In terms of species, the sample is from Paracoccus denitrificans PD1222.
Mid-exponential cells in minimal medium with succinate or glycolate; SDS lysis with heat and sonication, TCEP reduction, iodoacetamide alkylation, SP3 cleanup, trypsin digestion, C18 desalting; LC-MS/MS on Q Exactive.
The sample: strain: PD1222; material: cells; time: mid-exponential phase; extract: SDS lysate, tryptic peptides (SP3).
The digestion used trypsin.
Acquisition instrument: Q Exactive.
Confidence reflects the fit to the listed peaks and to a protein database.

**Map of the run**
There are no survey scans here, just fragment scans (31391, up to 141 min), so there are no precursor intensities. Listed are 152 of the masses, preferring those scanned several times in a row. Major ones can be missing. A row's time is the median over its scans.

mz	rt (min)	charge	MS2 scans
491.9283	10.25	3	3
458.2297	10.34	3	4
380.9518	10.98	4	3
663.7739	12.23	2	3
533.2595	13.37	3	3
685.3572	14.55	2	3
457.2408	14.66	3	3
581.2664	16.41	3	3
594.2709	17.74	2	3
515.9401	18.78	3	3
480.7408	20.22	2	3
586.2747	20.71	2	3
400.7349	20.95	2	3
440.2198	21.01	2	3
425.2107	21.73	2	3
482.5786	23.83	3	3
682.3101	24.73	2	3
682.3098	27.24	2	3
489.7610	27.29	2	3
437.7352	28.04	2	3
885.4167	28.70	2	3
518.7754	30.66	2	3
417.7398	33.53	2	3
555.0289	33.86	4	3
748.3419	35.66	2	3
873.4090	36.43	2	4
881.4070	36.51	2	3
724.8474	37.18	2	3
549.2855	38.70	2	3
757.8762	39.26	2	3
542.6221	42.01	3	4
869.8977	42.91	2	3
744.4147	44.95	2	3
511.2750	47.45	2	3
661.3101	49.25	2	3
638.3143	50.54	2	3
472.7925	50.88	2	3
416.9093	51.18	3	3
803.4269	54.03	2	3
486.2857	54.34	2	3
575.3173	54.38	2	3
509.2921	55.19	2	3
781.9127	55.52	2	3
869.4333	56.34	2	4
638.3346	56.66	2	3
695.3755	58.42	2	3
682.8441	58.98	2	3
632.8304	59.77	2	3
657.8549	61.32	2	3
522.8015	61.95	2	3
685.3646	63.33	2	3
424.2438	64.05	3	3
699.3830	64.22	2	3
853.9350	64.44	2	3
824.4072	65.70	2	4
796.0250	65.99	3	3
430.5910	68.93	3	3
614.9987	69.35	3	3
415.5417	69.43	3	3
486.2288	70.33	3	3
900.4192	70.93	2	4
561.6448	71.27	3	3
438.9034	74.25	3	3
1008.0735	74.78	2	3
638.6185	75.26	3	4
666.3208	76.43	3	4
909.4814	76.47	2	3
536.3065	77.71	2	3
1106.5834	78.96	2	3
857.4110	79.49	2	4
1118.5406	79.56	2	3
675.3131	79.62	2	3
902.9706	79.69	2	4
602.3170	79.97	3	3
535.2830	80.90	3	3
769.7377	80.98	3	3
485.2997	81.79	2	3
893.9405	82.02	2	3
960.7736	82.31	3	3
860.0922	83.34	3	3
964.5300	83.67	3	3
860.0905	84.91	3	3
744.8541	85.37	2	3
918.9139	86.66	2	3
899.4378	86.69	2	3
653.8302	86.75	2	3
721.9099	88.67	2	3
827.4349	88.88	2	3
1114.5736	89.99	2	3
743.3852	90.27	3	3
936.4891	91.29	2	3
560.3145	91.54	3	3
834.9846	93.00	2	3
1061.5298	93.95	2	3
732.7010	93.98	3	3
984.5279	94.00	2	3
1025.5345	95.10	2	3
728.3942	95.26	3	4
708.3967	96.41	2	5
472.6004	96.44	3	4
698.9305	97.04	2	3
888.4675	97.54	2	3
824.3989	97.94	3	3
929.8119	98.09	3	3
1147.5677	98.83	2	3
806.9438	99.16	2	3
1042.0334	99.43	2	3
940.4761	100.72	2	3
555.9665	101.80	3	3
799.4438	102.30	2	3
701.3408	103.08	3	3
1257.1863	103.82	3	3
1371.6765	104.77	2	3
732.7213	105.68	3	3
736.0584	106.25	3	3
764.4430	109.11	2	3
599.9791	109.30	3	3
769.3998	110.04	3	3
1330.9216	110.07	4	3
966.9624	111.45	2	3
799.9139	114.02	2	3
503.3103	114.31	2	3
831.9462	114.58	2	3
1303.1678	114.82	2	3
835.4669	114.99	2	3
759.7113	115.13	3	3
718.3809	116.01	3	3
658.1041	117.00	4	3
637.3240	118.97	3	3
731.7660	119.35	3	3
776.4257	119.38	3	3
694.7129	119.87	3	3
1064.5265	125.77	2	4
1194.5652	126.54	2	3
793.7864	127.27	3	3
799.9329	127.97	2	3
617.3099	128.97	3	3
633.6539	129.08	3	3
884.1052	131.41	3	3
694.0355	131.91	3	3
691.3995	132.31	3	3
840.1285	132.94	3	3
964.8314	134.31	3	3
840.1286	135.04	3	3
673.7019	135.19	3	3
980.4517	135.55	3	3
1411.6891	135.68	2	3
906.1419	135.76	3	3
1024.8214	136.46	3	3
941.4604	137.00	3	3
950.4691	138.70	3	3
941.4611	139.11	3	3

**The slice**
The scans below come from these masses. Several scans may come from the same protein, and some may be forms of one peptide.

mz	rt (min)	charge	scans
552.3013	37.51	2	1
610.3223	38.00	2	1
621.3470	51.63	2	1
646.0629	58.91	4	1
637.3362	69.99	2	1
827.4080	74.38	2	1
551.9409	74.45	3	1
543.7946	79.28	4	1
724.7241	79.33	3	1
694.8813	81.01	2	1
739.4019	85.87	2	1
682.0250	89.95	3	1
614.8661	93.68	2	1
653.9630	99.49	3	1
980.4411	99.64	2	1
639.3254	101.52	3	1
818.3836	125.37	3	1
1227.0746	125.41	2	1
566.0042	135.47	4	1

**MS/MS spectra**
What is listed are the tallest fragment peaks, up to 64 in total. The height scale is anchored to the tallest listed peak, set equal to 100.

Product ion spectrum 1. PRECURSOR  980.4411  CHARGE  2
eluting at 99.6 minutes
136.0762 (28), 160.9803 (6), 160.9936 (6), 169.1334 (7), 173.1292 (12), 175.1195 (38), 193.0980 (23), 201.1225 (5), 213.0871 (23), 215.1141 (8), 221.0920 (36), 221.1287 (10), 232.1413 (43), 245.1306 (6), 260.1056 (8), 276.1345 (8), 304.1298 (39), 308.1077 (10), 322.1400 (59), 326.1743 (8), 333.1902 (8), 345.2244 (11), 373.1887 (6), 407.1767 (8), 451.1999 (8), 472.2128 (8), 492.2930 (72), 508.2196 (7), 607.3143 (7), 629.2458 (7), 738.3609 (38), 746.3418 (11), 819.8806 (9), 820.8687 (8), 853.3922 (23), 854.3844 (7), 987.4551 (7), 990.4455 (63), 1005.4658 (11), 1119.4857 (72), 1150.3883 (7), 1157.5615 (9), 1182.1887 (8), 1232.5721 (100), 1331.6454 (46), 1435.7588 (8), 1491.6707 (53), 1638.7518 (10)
Matched peaks:
175.1195 → y1
232.1413 → y2
345.2244 → y3
492.2930 → y4
607.3143 → y5
738.3609 → y6
853.3922 → y7
990.4455 → y8
1119.4857 → y9
1232.5721 → y10
1331.6454 → y11
1491.6707 → y12
746.3418 → y12^2+
1638.7518 → y13
819.8806 → y13^2+
221.0920 → b2
322.1400 → b3
629.2458 → b5
215.1141 → y2-NH3
304.1298 → b3-H2O
451.1999 → b4-H2O
193.0980 → a2
260.1056 → internal C(+57.02)V
308.1077 → internal FC(+57.02)
373.1887 → internal C(+57.02)VI
407.1767 → internal FC(+57.02)V
508.2196 → internal TFC(+57.02)V
136.0762 → immonium Y
Match: GYTFC(+57.02)VIEHDMDFIGR
Confidence: 0.99
Protein: Amino acid/amide ABC transporter ATP-binding protein 1, HAAT family (Pden_3931, A1B903)

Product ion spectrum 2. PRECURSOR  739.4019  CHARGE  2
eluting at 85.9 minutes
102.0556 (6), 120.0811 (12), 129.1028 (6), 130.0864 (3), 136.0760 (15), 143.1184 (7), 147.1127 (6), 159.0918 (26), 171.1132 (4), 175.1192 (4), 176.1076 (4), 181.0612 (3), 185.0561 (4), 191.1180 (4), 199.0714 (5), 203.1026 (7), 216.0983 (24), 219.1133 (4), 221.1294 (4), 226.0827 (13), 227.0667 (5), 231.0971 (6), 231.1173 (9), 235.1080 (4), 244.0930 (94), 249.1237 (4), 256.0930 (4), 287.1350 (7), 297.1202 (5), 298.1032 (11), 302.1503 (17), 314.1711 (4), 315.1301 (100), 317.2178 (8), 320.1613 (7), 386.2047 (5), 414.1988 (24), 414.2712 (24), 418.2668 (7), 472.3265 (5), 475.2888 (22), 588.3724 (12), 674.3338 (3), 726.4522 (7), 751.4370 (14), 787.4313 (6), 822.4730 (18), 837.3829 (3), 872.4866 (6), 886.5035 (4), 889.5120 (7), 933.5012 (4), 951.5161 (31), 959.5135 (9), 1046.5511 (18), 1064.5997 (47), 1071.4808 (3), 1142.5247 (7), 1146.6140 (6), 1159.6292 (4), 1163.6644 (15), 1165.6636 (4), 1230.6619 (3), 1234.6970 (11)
Matched peaks:
147.1127 → y1
317.2178 → y3
418.2668 → y4
475.2888 → y5
588.3724 → y6
751.4370 → y7
822.4730 → y8
951.5161 → y9
1064.5997 → y10
1163.6644 → y11
1234.6970 → y12
244.0930 → b2
315.1301 → b3
414.1988 → b4
129.1028 → y1-H2O
130.0864 → y1-NH3
933.5012 → y9-H2O
226.0827 → b2-H2O
227.0667 → b2-NH3
297.1202 → b3-H2O
298.1032 → b3-NH3
216.0983 → a2
287.1350 → a3
386.2047 → a4
143.1184 → internal AV-CO
171.1132 → internal AV
235.1080 → internal AY
314.1711 → internal IEA
102.0556 → immonium E
136.0760 → immonium Y
Match: NEAVIEAYLGTGLK
Confidence: 0.99
Protein: Amino acid/amide ABC transporter ATP-binding protein 1, HAAT family (Pden_3931, A1B903)
Likely also present: FTALSSGEVDLLAR/2 at m/z 739.90, with y1 175.1192, b2 249.1237, b3 320.1613, y4 472.3265, y8 872.4866, y9 959.5135, y10 1046.5511, y11 1159.6292, y12 1230.6619

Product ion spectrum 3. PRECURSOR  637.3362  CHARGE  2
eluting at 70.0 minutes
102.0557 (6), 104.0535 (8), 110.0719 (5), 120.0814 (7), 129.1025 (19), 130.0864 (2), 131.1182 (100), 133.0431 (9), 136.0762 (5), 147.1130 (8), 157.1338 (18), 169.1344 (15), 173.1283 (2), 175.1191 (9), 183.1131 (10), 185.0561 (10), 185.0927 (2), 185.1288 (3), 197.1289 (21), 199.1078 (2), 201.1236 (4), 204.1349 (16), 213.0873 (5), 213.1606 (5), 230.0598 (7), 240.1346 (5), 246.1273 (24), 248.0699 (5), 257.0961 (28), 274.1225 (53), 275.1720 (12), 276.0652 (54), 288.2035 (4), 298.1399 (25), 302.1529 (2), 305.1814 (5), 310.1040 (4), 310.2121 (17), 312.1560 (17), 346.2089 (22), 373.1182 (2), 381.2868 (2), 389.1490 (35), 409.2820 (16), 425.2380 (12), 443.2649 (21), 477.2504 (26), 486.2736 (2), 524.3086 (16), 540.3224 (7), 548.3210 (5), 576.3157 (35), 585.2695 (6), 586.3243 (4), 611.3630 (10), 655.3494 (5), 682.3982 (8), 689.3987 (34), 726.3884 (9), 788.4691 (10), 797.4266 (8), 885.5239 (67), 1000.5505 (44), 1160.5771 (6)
Matched peaks:
147.1130 → y1
204.1349 → y2
275.1720 → y3
346.2089 → y4
477.2504 → y5
576.3157 → y6
689.3987 → y7
788.4691 → y8
885.5239 → y9
443.2649 → y9^2+
1000.5505 → y10
1160.5771 → y11
274.1225 → b2
389.1490 → b3
585.2695 → b5
797.4266 → b7
129.1025 → y1-H2O
130.0864 → y1-NH3
246.1273 → a2
169.1344 → internal PV-CO
185.0927 → internal DP-CO
197.1289 → internal PV
213.0873 → internal DP
213.1606 → internal VI
248.0699 → internal C(+57.02)D-CO
276.0652 → internal C(+57.02)D
302.1529 → internal VMA
310.2121 → internal PVI
312.1560 → internal DPV
373.1182 → internal C(+57.02)DP
409.2820 → internal PVIV
425.2380 → internal DPVI
540.3224 → internal PVIVM
611.3630 → internal PVIVMA
104.0535 → immonium M
133.0431 → immonium C(cam)
Match: LC(+57.02)DPVIVMAAGK
Confidence: 0.99
Protein: Amino acid/amide ABC transporter ATP-binding protein 1, HAAT family (Pden_3931, A1B903)

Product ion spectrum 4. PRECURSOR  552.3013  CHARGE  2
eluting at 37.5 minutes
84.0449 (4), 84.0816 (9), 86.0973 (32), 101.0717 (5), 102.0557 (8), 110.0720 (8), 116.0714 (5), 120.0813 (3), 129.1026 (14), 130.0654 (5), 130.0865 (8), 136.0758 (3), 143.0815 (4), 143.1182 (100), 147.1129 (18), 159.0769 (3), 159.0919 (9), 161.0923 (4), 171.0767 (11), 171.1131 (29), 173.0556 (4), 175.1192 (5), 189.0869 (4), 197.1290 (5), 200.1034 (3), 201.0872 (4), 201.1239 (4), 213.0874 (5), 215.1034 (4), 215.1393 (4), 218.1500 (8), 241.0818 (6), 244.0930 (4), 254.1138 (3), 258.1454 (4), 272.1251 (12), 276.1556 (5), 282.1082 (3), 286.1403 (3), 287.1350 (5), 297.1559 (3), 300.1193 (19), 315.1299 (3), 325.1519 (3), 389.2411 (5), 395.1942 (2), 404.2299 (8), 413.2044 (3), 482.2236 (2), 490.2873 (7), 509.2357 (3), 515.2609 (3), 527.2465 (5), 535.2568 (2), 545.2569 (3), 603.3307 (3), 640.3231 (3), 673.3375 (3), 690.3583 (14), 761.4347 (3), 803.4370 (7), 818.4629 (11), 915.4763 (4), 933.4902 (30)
Matched peaks:
147.1129 → y1
276.1556 → y2
389.2411 → y3
490.2873 → y4
761.4347 → y7
818.4629 → y8
933.4902 → y9
171.1131 → b2
286.1403 → b3
129.1026 → y1-H2O
130.0865 → y1-NH3
915.4763 → y9-H2O
325.1519 → b4-H2O
143.1182 → a2
258.1454 → a3
159.0769 → internal AS
173.0556 → internal DG
197.1290 → internal LT-H2O
201.1239 → internal SL
215.1034 → internal VD
215.1393 → internal LT
244.0930 → internal DGA
272.1251 → internal VDG
84.0449 → immonium E-H2O
84.0816 → immonium K-NH3
86.0973 → immonium L/I
102.0557 → immonium E
Match: AVDGASLTIEK
Confidence: 0.99
Protein: Amino acid/amide ABC transporter ATP-binding protein 1, HAAT family (Pden_3931, A1B903)

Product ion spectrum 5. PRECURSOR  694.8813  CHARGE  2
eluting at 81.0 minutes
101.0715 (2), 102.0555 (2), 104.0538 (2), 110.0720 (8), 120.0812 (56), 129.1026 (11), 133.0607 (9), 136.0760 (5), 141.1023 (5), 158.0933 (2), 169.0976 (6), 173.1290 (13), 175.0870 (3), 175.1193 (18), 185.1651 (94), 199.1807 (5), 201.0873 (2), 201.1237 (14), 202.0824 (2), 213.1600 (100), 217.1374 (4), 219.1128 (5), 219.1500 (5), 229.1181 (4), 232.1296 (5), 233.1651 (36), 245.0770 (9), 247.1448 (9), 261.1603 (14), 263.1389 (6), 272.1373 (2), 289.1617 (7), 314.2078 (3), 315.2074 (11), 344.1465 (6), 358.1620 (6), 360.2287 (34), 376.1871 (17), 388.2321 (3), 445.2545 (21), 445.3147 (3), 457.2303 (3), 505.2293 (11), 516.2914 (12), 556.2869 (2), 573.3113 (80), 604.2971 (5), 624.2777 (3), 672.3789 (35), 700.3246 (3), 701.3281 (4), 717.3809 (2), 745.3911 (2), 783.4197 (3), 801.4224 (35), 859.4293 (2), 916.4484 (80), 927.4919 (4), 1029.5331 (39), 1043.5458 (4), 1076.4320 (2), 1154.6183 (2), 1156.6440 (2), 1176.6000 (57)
Matched peaks:
175.1193 → y1
289.1617 → y2
388.2321 → y3
445.2545 → y4
516.2914 → y5
573.3113 → y6
672.3789 → y7
801.4224 → y8
916.4484 → y9
1029.5331 → y10
1176.6000 → y11
213.1600 → b2
360.2287 → b3
717.3809 → b6
158.0933 → y1-NH3
272.1373 → y2-NH3
556.2869 → y6-NH3
185.1651 → a2
201.1237 → internal LD-CO
219.1500 → internal VF-CO
229.1181 → internal LD
233.1651 → internal FL-CO
245.0770 → internal DE
247.1448 → internal VF
261.1603 → internal FL
344.1465 → internal DEV
358.1620 → internal LDE
376.1871 → internal FLD
457.2303 → internal LDEV
505.2293 → internal FLDE
102.0555 → immonium E
120.0812 → immonium F
Match: IVFLDEVGAGVNR
Confidence: 0.99
Protein: Amino acid/amide ABC transporter ATP-binding protein 1, HAAT family (Pden_3931, A1B903)

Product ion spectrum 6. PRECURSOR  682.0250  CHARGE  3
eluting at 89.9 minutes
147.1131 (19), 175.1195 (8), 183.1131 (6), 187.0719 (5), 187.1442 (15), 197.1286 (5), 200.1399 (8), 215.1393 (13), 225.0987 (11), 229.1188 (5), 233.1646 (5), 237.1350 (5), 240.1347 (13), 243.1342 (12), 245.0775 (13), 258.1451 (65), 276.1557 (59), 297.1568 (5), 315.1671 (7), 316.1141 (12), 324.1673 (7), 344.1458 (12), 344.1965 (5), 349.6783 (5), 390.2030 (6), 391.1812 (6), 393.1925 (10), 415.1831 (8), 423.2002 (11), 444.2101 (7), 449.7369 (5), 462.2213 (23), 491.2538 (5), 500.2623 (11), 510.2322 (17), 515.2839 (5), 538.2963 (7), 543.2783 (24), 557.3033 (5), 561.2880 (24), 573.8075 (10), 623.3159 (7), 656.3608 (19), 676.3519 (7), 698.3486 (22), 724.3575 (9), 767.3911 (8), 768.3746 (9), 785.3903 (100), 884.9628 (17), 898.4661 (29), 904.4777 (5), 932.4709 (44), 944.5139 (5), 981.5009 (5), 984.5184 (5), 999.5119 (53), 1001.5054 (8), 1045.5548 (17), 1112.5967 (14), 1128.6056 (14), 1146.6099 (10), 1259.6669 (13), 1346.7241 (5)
Matched peaks:
147.1131 → y1
276.1557 → y2
391.1812 → y3
462.2213 → y4
561.2880 → y5
698.3486 → y6
349.6783 → y6^2+
393.1925 → y7^2+
898.4661 → y8
449.7369 → y8^2+
999.5119 → y9
500.2623 → y9^2+
1112.5967 → y10
200.1399 → b2
315.1671 → b3
444.2101 → b4
543.2783 → b5
656.3608 → b6
932.4709 → b8
1045.5548 → b9
1146.6099 → b10
573.8075 → b10^2+
1346.7241 → b12
884.9628 → b16^2+
258.1451 → y2-H2O
981.5009 → y9-H2O
491.2538 → y9-H2O^2+
183.1131 → b2-NH3
297.1568 → b3-H2O
767.3911 → b7-H2O
768.3746 → b7-NH3
1128.6056 → b10-H2O
515.2839 → a5
904.4777 → a8
676.3519 → precursor-NH3^3+
187.0719 → internal AD
187.1442 → internal LT-CO
197.1286 → internal LT-H2O
215.1393 → internal LT
225.0987 → internal SH
229.1188 → internal EV
237.1350 → internal HV
243.1342 → internal LE
245.0775 → internal DE
316.1141 → internal ADE
324.1673 → internal SHV
344.1458 → internal DEV
390.2030 → internal LEF
415.1831 → internal ADEV
423.2002 → internal HVAD
Match: KADEVLEFLTISHVADEK
Confidence: 0.99
Protein: Amino acid/amide ABC transporter ATP-binding protein 1, HAAT family (Pden_3931, A1B903)

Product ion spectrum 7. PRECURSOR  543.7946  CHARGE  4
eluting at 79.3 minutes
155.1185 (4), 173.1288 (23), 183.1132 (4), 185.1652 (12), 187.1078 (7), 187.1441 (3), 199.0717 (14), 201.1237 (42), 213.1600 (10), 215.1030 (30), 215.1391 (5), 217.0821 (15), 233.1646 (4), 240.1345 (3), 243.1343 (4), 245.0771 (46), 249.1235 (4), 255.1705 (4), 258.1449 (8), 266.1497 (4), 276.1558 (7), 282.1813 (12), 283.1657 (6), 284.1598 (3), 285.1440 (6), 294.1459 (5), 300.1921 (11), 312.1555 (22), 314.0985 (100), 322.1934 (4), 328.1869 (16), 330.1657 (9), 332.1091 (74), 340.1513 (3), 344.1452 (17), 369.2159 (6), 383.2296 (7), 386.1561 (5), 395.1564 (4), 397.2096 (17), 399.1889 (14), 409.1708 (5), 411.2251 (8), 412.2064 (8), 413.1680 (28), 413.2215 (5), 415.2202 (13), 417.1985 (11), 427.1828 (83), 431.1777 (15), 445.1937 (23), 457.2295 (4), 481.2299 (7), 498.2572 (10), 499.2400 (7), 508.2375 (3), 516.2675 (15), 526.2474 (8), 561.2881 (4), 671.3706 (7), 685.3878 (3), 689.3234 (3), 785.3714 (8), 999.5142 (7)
Against scan 6, this peptide measures about 128.10 Da heavier. Recurring here: scan 6's y2, y5 and y9. Moved by the same mass: scan 6's b5 to 671.3706 (b6 here).
Matched peaks:
276.1558 → y2
561.2881 → y5
785.3714 → y7
999.5142 → y9
671.3706 → b6
258.1449 → y2-H2O
445.1937 → y4-NH3
685.3878 → b12-H2O^2+
Match: KKADEVLEFLTISHVADEK
Confidence: 0.90
Protein: Amino acid/amide ABC transporter ATP-binding protein 1, HAAT family (Pden_3931, A1B903)

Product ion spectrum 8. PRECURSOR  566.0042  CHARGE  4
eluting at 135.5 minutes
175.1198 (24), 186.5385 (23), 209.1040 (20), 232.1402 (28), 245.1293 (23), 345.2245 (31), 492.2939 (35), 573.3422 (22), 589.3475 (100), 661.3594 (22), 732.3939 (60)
Relative to scan 1, the neutral mass is about 301.12 Da heavier. Recurring here: scan 1's y1, y2, y3 and y4.
Matched peaks:
175.1198 → y1
232.1402 → y2
345.2245 → y3
492.2939 → y4
Match: ERGYTFC(+57.02)VIEHDM(+15.99)DFIGR
Confidence: 0.60
Protein: Amino acid/amide ABC transporter ATP-binding protein 1, HAAT family (Pden_3931, A1B903), if the peptide is right

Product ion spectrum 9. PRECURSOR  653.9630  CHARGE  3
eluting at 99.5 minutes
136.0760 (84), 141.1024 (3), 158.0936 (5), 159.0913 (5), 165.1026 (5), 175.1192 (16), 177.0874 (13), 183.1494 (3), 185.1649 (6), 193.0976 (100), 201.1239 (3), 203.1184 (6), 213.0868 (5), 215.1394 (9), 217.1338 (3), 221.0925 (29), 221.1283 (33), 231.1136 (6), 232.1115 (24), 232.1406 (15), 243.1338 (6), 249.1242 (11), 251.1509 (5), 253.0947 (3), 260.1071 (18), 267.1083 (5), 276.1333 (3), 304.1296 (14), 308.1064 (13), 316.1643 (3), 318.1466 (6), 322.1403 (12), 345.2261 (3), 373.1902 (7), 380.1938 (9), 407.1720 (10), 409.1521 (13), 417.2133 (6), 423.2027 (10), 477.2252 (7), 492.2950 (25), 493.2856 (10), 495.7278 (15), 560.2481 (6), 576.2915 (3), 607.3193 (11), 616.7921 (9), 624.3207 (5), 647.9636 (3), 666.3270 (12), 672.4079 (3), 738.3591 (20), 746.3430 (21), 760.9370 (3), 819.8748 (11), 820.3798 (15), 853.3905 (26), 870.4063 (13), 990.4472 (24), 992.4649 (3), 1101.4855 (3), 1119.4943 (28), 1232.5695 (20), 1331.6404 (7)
Same neutral mass as scan 1, at another charge and at about the same time. Shared peaks include scan 1's y6, y7, y8, y9, y10, y11, y12^2+ and y13^2+.
Matched peaks:
175.1192 → y1
232.1406 → y2
345.2261 → y3
492.2950 → y4
607.3193 → y5
738.3591 → y6
853.3905 → y7
990.4472 → y8
495.7278 → y8^2+
1119.4943 → y9
560.2481 → y9^2+
1232.5695 → y10
616.7921 → y10^2+
1331.6404 → y11
666.3270 → y11^2+
746.3430 → y12^2+
819.8748 → y13^2+
870.4063 → y14^2+
221.0925 → b2
322.1403 → b3
158.0936 → y1-NH3
1101.4855 → y9-H2O
304.1296 → b3-H2O
193.0976 → a2
647.9636 → precursor-H2O^3+
215.1394 → internal IE-CO
221.1283 → internal TF-CO
231.1136 → internal TF-H2O
232.1115 → internal C(+57.02)V-CO
243.1338 → internal IE
249.1242 → internal TF
253.0947 → internal HD
260.1071 → internal C(+57.02)V
267.1083 → internal EH
308.1064 → internal FC(+57.02)
373.1902 → internal C(+57.02)VI
380.1938 → internal IEH
409.1521 → internal TFC(+57.02)
136.0760 → immonium Y
820.3798 → y13^2+ isotope
Match: GYTFC(+57.02)VIEHDMDFIGR
Confidence: 0.99
Protein: Amino acid/amide ABC transporter ATP-binding protein 1, HAAT family (Pden_3931, A1B903)

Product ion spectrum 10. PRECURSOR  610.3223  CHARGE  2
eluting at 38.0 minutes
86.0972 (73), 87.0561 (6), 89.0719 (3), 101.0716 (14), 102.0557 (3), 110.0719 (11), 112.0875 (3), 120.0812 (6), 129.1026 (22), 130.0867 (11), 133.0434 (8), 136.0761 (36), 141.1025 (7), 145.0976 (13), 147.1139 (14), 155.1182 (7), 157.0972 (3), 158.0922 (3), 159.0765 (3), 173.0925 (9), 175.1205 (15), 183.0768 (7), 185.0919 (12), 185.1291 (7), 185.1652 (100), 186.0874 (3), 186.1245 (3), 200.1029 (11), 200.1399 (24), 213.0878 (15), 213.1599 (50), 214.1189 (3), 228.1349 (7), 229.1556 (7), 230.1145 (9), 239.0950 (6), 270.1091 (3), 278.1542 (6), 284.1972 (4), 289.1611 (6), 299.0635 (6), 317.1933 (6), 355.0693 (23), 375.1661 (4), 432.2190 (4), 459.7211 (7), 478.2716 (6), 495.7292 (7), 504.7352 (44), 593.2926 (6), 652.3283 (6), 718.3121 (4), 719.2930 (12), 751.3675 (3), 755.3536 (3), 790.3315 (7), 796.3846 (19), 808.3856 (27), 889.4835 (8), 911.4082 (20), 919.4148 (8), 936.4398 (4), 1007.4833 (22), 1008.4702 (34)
Matched peaks:
147.1139 → y1
278.1542 → y2
478.2716 → y4
593.2926 → y5
751.3675 → y7
808.3856 → y8
936.4398 → y9
1007.4833 → y10
213.1599 → b2
284.1972 → b3
129.1026 → y1-H2O
130.0867 → y1-NH3
919.4148 → y9-NH3
459.7211 → y9-H2O^2+
495.7292 → y10-NH3^2+
185.1652 → a2
158.0922 → internal QG-CO
159.0765 → internal SA
185.1291 → internal LA
186.0874 → internal QG
200.1029 → internal AQ
86.0972 → immonium L/I
101.0716 → immonium Q
Match: VLAQGSADSIMK
Confidence: 0.99
Protein: Amino acid/amide ABC transporter ATP-binding protein 1, HAAT family (Pden_3931, A1B903)
Likely also present: VIPDGSGAFTEK/2 at m/z 610.81, with y6 652.3283, y8 796.3846, y9 911.4082, y10 1008.4702

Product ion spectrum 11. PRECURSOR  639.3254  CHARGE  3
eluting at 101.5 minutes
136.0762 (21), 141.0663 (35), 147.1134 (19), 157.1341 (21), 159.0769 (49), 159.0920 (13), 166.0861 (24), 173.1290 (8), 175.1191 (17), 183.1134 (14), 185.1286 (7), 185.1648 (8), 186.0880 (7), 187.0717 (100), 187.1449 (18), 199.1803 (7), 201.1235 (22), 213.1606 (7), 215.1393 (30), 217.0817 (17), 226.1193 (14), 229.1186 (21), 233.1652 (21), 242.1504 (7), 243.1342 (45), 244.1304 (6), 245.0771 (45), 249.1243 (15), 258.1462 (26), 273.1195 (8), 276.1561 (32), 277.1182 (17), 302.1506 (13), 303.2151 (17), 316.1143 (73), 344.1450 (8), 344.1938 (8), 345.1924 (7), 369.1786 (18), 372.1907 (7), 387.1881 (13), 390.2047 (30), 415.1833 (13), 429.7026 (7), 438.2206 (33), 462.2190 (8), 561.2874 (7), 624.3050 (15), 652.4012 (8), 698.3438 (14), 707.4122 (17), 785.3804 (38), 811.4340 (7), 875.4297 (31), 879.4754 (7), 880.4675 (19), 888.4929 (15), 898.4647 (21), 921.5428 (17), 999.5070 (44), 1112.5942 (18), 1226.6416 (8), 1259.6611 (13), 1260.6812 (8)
Against scan 6, the neutral mass is about 128.10 Da lighter. The peaks in common include scan 6's y1, y2, y4, y5, y6, y8, y9 and y10. Moved by the same mass: that scan's b3 to 187.0717 (b2 here), b4 to 316.1143 (b3 here), b5 to 415.1833 (b4 here).
Matched peaks:
147.1134 → y1
276.1561 → y2
462.2190 → y4
561.2874 → y5
698.3438 → y6
785.3804 → y7
898.4647 → y8
999.5070 → y9
1112.5942 → y10
1259.6611 → y11
187.0717 → b2
316.1143 → b3
415.1833 → b4
258.1462 → y2-H2O
159.0769 → a2
387.1881 → a4
344.1450 → internal DEV
372.1907 → internal LEF-H2O
390.2047 → internal LEF
Match: ADEVLEFLTISHVADEK
Confidence: 0.99
Protein: Amino acid/amide ABC transporter ATP-binding protein 1, HAAT family (Pden_3931, A1B903)

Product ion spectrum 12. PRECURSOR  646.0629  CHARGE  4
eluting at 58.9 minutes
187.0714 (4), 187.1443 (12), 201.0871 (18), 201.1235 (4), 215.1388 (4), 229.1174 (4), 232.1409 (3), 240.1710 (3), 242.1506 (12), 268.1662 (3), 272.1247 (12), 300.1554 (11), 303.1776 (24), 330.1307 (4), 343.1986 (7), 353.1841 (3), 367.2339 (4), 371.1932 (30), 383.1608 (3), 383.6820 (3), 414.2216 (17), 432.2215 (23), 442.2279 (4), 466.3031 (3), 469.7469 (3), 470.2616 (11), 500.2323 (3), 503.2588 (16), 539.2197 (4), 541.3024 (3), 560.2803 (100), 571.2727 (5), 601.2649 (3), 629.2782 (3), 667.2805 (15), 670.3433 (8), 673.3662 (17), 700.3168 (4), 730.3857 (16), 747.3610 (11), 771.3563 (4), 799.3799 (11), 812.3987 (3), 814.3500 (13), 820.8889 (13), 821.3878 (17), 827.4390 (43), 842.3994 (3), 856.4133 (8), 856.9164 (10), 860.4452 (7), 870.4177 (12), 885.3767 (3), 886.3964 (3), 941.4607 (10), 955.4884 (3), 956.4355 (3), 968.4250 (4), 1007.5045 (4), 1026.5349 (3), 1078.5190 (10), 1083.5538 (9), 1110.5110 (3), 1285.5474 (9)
Matched peaks:
232.1409 → y2
303.1776 → y3
432.2215 → y4
503.2588 → y5
560.2803 → y6
673.3662 → y7
730.3857 → y8
827.4390 → y9
414.2216 → y9^2+
955.4884 → y10
1026.5349 → y11
1083.5538 → y12
747.3610 → y16^2+
820.8889 → y17^2+
856.4133 → y18^2+
571.2727 → y18^3+
242.1506 → b3
371.1932 → b4
470.2616 → b5
541.3024 → b6
670.3433 → b7
799.3799 → b8
870.4177 → b9
941.4607 → b10
353.1841 → b4-H2O
343.1986 → a4
187.0714 → internal GE
201.0871 → internal AE
201.1235 → internal EV-CO
229.1174 → internal EV
268.1662 → internal PGL
272.1247 → internal AAE
300.1554 → internal AEV
330.1307 → internal AEE
821.3878 → y17^2+ isotope
856.9164 → y18^2+ isotope
Match: VAAEVAEEAAFGESHGAQPGLGAEAGR
Confidence: 0.99
Protein: Amino acid/amide ABC transporter ATP-binding protein 1, HAAT family (Pden_3931, A1B903)

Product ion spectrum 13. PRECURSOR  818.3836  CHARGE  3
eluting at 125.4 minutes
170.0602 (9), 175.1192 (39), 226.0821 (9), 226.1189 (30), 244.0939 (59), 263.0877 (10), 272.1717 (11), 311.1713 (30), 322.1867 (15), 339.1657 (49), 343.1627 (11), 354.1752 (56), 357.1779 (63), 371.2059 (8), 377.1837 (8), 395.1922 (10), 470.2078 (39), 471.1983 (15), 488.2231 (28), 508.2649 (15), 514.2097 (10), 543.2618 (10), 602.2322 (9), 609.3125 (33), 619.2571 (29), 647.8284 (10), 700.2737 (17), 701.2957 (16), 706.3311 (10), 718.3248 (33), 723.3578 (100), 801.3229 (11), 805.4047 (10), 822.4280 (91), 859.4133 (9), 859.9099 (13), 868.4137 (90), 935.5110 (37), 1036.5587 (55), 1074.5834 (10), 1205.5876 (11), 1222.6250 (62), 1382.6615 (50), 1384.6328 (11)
Matched peaks:
175.1192 → y1
322.1867 → y2
508.2649 → y3
609.3125 → y4
723.3578 → y5
822.4280 → y6
935.5110 → y7
1036.5587 → y8
1222.6250 → y10
1382.6615 → y11
868.4137 → y15^2+
244.0939 → b2
357.1779 → b3
488.2231 → b4
619.2571 → b5
718.3248 → b6
706.3311 → y5-NH3
805.4047 → y6-NH3
1205.5876 → y10-NH3
859.4133 → y15-H2O^2+
859.9099 → y15-NH3^2+
226.0821 → b2-H2O
339.1657 → b3-H2O
470.2078 → b4-H2O
471.1983 → b4-NH3
602.2322 → b5-NH3
701.2957 → b6-NH3
226.1189 → internal PGA
263.0877 → internal MM
354.1752 → internal PGAQ
514.2097 → internal PGAQC(+57.02)
Match: ENLMMVPGAQC(+57.02)GETLVNTWFR
Confidence: 0.99
Protein: Amino acid/amide ABC transporter ATP-binding protein 1, HAAT family (Pden_3931, A1B903)

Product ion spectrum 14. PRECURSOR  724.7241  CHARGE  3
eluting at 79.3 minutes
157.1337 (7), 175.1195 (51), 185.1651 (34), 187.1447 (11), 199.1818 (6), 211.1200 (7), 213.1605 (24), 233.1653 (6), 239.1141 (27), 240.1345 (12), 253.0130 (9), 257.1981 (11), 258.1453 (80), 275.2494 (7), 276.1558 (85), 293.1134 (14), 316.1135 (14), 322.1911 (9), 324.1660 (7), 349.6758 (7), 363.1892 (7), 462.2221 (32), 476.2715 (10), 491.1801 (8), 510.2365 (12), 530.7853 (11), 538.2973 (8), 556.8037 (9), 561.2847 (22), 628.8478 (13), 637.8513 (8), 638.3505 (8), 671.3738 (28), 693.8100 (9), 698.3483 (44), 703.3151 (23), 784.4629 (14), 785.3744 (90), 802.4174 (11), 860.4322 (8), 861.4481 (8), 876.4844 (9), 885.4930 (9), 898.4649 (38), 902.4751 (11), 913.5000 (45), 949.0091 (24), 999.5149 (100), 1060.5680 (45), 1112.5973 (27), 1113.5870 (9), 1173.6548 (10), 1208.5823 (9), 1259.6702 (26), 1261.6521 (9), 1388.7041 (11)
The same neutral mass as scan 7, in a different charge state and at about the same time. Shared peaks include scan 7's b6, y2, y5, y7 and y9.
Matched peaks:
276.1558 → y2
462.2221 → y4
561.2847 → y5
698.3483 → y6
349.6758 → y6^2+
785.3744 → y7
898.4649 → y8
999.5149 → y9
1112.5973 → y10
556.8037 → y10^2+
1259.6702 → y11
1388.7041 → y12
257.1981 → b2
671.3738 → b6
784.4629 → b7
913.5000 → b8
1060.5680 → b9
530.7853 → b9^2+
1173.6548 → b10
637.8513 → b11^2+
949.0091 → b17^2+
258.1453 → y2-H2O
628.8478 → b11-H2O^2+
185.1651 → internal VL-CO
213.1605 → internal VL
316.1135 → internal ADE
324.1660 → internal SHV
638.3505 → b11^2+ isotope
Match: KKADEVLEFLTISHVADEK
Confidence: 0.99
Protein: Amino acid/amide ABC transporter ATP-binding protein 1, HAAT family (Pden_3931, A1B903)

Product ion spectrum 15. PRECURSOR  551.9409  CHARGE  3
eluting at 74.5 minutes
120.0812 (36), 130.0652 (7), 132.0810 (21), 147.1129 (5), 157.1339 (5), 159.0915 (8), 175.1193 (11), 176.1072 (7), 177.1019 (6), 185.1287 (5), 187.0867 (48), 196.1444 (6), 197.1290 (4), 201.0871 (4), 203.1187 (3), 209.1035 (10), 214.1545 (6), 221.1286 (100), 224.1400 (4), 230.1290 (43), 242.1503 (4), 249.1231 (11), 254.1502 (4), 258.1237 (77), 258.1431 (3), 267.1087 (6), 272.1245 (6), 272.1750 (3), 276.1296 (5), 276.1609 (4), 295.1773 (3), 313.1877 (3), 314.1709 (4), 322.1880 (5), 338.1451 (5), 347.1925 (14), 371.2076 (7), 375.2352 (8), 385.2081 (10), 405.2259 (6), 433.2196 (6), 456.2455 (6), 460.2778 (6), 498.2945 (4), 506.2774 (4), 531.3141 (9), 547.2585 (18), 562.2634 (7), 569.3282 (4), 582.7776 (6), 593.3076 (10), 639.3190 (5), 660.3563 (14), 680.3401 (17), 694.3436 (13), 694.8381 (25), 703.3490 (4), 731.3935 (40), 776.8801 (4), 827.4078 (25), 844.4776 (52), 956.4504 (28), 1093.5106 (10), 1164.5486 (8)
Matched peaks:
175.1193 → y1
375.2352 → y3
506.2774 → y4
593.3076 → y5
680.3401 → y6
956.4504 → y8
1093.5106 → y9
547.2585 → y9^2+
1164.5486 → y10
582.7776 → y10^2+
639.3190 → y11^2+
703.3490 → y12^2+
776.8801 → y13^2+
249.1231 → b2
827.4078 → b7
694.3436 → y12-H2O^2+
694.8381 → y12-NH3^2+
221.1286 → a2
157.1339 → internal LA-CO
185.1287 → internal LA
209.1035 → internal AH
214.1545 → internal QL-CO
242.1503 → internal QL
267.1087 → internal HE
313.1877 → internal QLA
322.1880 → internal LAH
338.1451 → internal AHE
120.0812 → immonium F
Match: TFQLAHEFSSMTVR
Confidence: 0.99
Protein: Amino acid/amide ABC transporter ATP-binding protein 1, HAAT family (Pden_3931, A1B903)

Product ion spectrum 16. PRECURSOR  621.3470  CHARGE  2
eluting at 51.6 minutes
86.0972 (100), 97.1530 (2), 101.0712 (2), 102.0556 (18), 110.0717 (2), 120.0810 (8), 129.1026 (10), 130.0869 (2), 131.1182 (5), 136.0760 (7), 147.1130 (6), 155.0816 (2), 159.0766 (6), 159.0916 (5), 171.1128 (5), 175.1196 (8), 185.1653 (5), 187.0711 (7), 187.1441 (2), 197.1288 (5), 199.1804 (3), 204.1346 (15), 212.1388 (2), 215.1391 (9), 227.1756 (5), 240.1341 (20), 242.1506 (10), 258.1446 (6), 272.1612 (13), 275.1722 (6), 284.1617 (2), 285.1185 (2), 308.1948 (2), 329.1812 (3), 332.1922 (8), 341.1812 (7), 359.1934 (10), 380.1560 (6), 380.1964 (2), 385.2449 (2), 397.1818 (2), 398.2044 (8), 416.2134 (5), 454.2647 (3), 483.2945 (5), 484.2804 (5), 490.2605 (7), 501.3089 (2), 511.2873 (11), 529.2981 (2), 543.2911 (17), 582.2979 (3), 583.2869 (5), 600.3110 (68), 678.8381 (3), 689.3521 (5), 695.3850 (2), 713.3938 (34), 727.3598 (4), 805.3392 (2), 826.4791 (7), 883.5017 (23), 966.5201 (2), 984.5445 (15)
Matched peaks:
147.1130 → y1
204.1346 → y2
275.1722 → y3
332.1922 → y4
543.2911 → y6
600.3110 → y7
713.3938 → y8
826.4791 → y9
883.5017 → y10
984.5445 → y11
258.1446 → b3
359.1934 → b4
416.2134 → b5
529.2981 → b6
129.1026 → y1-H2O
130.0869 → y1-NH3
583.2869 → y7-NH3
240.1341 → b3-H2O
341.1812 → b4-H2O
398.2044 → b5-H2O
511.2873 → b6-H2O
155.0816 → internal GP
159.0766 → internal TG
171.1128 → internal GL
187.1441 → internal IT-CO
197.1288 → internal IT-H2O
199.1804 → internal LI-CO
215.1391 → internal IT
227.1756 → internal LI
272.1612 → internal ITG
385.2449 → internal ITGL
397.1818 → internal PNGAG
86.0972 → immonium L/I
Match: GSITGLIGPNGAGK
Confidence: 0.99
Protein: Amino acid/amide ABC transporter ATP-binding protein 1, HAAT family (Pden_3931, A1B903)

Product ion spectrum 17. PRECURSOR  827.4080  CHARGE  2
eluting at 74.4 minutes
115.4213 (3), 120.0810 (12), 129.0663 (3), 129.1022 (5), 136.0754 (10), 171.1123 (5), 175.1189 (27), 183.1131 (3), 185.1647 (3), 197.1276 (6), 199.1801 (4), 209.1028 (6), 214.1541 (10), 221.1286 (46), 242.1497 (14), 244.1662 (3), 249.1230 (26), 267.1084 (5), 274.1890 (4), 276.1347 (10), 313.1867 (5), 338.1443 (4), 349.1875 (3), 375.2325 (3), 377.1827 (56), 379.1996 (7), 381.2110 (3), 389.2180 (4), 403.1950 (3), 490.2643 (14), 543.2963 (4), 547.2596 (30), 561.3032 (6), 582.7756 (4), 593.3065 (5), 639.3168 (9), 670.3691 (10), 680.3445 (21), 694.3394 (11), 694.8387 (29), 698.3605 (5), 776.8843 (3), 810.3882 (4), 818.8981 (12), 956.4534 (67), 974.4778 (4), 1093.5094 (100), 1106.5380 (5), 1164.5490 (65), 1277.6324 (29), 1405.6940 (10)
The same neutral mass as scan 15, in a different charge state and at about the same time. Shared peaks include scan 15's y6, y8, y9, y9^2+, y10, y10^2+, y11^2+ and y13^2+.
Matched peaks:
175.1189 → y1
274.1890 → y2
375.2325 → y3
593.3065 → y5
680.3445 → y6
956.4534 → y8
1093.5094 → y9
547.2596 → y9^2+
1164.5490 → y10
582.7756 → y10^2+
1277.6324 → y11
639.3168 → y11^2+
1405.6940 → y12
776.8843 → y13^2+
249.1230 → b2
377.1827 → b3
490.2643 → b4
561.3032 → b5
698.3605 → b6
974.4778 → b8
694.3394 → y12-H2O^2+
694.8387 → y12-NH3^2+
543.2963 → b5-H2O
810.3882 → b7-NH3
221.1286 → a2
349.1875 → a3
670.3691 → a6
818.8981 → precursor-NH3^2+
209.1028 → internal AH
214.1541 → internal QL-CO
242.1497 → internal QL
267.1084 → internal HE
276.1347 → internal FQ
313.1867 → internal QLA
338.1443 → internal AHE
389.2180 → internal FQL
120.0810 → immonium F
Match: TFQLAHEFSSMTVR
Confidence: 0.99
Protein: Amino acid/amide ABC transporter ATP-binding protein 1, HAAT family (Pden_3931, A1B903)

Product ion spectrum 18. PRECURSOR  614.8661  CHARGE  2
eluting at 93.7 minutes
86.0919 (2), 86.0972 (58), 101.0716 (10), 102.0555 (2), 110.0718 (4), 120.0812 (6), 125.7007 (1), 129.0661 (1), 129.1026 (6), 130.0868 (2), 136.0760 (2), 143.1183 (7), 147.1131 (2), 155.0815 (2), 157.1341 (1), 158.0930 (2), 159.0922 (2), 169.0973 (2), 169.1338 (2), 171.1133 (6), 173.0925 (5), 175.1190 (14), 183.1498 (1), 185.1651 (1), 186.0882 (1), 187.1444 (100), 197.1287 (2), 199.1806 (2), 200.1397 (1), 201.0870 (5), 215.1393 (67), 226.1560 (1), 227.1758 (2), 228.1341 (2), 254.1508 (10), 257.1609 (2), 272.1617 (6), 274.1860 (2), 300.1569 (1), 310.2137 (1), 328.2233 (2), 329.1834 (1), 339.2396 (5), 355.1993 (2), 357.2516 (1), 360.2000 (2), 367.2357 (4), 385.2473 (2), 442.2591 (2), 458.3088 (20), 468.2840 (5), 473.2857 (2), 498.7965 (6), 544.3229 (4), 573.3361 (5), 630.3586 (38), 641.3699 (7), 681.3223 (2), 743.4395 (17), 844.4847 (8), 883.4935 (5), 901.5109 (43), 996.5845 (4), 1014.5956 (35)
Matched peaks:
175.1190 → y1
274.1860 → y2
458.3088 → y4
573.3361 → y5
630.3586 → y6
743.4395 → y7
844.4847 → y8
901.5109 → y9
1014.5956 → y10
215.1393 → b2
328.2233 → b3
385.2473 → b4
158.0930 → y1-NH3
257.1609 → y2-NH3
883.4935 → y9-H2O
996.5845 → y10-H2O
498.7965 → y10-H2O^2+
197.1287 → b2-H2O
310.2137 → b3-H2O
367.2357 → b4-H2O
468.2840 → b5-H2O
187.1444 → a2
357.2516 → a4
143.1183 → internal LG-CO
171.1133 → internal LG
199.1806 → internal LL-CO
227.1758 → internal LL
254.1508 → internal LGT-H2O
272.1617 → internal LGT
300.1569 → internal DAI
329.1834 → internal GTIG
86.0972 → immonium L/I
Match: TLLGTIGDAIVR
Confidence: 0.99
Protein: Amino acid/amide ABC transporter ATP-binding protein 1, HAAT family (Pden_3931, A1B903)

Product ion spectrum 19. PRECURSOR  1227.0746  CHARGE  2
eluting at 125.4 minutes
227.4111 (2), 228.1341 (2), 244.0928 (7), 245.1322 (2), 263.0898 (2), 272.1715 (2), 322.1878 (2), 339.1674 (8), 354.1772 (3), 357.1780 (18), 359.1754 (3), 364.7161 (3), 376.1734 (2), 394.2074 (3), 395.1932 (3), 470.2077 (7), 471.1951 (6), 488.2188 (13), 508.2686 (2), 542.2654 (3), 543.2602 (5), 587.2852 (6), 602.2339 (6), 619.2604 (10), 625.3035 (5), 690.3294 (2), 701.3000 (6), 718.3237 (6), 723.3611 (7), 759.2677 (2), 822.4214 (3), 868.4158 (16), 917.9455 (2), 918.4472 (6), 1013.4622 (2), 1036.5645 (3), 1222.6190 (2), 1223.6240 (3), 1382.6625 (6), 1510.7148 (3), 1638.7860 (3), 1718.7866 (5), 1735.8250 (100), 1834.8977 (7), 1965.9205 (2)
Same neutral mass as scan 13, in a different charge state and at about the same time. The peaks in common include that scan's y2, y3, y5, y6, y8, y10, y11 and y15^2+.
Matched peaks:
322.1878 → y2
508.2686 → y3
723.3611 → y5
822.4214 → y6
1036.5645 → y8
1222.6190 → y10
1382.6625 → y11
1510.7148 → y12
1638.7860 → y14
1735.8250 → y15
868.4158 → y15^2+
1834.8977 → y16
917.9455 → y16^2+
1965.9205 → y17
244.0928 → b2
357.1780 → b3
488.2188 → b4
619.2604 → b5
718.3237 → b6
1718.7866 → y15-NH3
339.1674 → b3-H2O
470.2077 → b4-H2O
471.1951 → b4-NH3
602.2339 → b5-NH3
701.3000 → b6-NH3
690.3294 → a6
228.1341 → internal NL
245.1322 → internal LM
263.0898 → internal MM
354.1772 → internal PGAQ
359.1754 → internal NLM
376.1734 → internal LMM
1223.6240 → y10 isotope
Match: ENLMMVPGAQC(+57.02)GETLVNTWFR
Confidence: 0.99
Protein: Amino acid/amide ABC transporter ATP-binding protein 1, HAAT family (Pden_3931, A1B903)

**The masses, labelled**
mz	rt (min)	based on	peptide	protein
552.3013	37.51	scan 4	AVDGASLTIEK	Amino acid/amide ABC transporter ATP-binding protein 1, HAAT family (A1B903)
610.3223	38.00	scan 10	VLAQGSADSIMK	Amino acid/amide ABC transporter ATP-binding protein 1, HAAT family (A1B903)
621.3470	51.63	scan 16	GSITGLIGPNGAGK	Amino acid/amide ABC transporter ATP-binding protein 1, HAAT family (A1B903)
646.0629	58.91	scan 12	VAAEVAEEAAFGESHGAQPGLGAEAGR	Amino acid/amide ABC transporter ATP-binding protein 1, HAAT family (A1B903)
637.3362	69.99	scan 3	LC(+57.02)DPVIVMAAGK	Amino acid/amide ABC transporter ATP-binding protein 1, HAAT family (A1B903)
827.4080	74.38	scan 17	TFQLAHEFSSMTVR	Amino acid/amide ABC transporter ATP-binding protein 1, HAAT family (A1B903)
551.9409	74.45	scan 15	TFQLAHEFSSMTVR	Amino acid/amide ABC transporter ATP-binding protein 1, HAAT family (A1B903)
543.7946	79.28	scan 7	KKADEVLEFLTISHVADEK	Amino acid/amide ABC transporter ATP-binding protein 1, HAAT family (A1B903)
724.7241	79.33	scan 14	KKADEVLEFLTISHVADEK	Amino acid/amide ABC transporter ATP-binding protein 1, HAAT family (A1B903)
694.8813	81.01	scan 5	IVFLDEVGAGVNR	Amino acid/amide ABC transporter ATP-binding protein 1, HAAT family (A1B903)
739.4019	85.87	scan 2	NEAVIEAYLGTGLK	Amino acid/amide ABC transporter ATP-binding protein 1, HAAT family (A1B903)
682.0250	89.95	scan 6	KADEVLEFLTISHVADEK	Amino acid/amide ABC transporter ATP-binding protein 1, HAAT family (A1B903)
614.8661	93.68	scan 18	TLLGTIGDAIVR	Amino acid/amide ABC transporter ATP-binding protein 1, HAAT family (A1B903)
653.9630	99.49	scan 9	GYTFC(+57.02)VIEHDMDFIGR	Amino acid/amide ABC transporter ATP-binding protein 1, HAAT family (A1B903)
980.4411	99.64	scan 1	GYTFC(+57.02)VIEHDMDFIGR	Amino acid/amide ABC transporter ATP-binding protein 1, HAAT family (A1B903)
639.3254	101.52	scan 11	ADEVLEFLTISHVADEK	Amino acid/amide ABC transporter ATP-binding protein 1, HAAT family (A1B903)
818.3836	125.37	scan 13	ENLMMVPGAQC(+57.02)GETLVNTWFR	Amino acid/amide ABC transporter ATP-binding protein 1, HAAT family (A1B903)
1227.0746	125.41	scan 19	ENLMMVPGAQC(+57.02)GETLVNTWFR	Amino acid/amide ABC transporter ATP-binding protein 1, HAAT family (A1B903)
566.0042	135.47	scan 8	ERGYTFC(+57.02)VIEHDM(+15.99)DFIGR (uncertain)	Amino acid/amide ABC transporter ATP-binding protein 1, HAAT family (A1B903), if the peptide is right

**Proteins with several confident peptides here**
- Scans 1, 2, 3, 4, 5, 6, 7, 9, 10, 11, 12, 13, 14, 15, 16, 17, 18 and 19: 14 peptides of Amino acid/amide ABC transporter ATP-binding protein 1, HAAT family (Pden_3931, A1B903). These scans cover residues 25-49, 90-124, 137-155, 179-203, 209-262 and 265-291 of its 301 residues. Scan 8 may belong here too.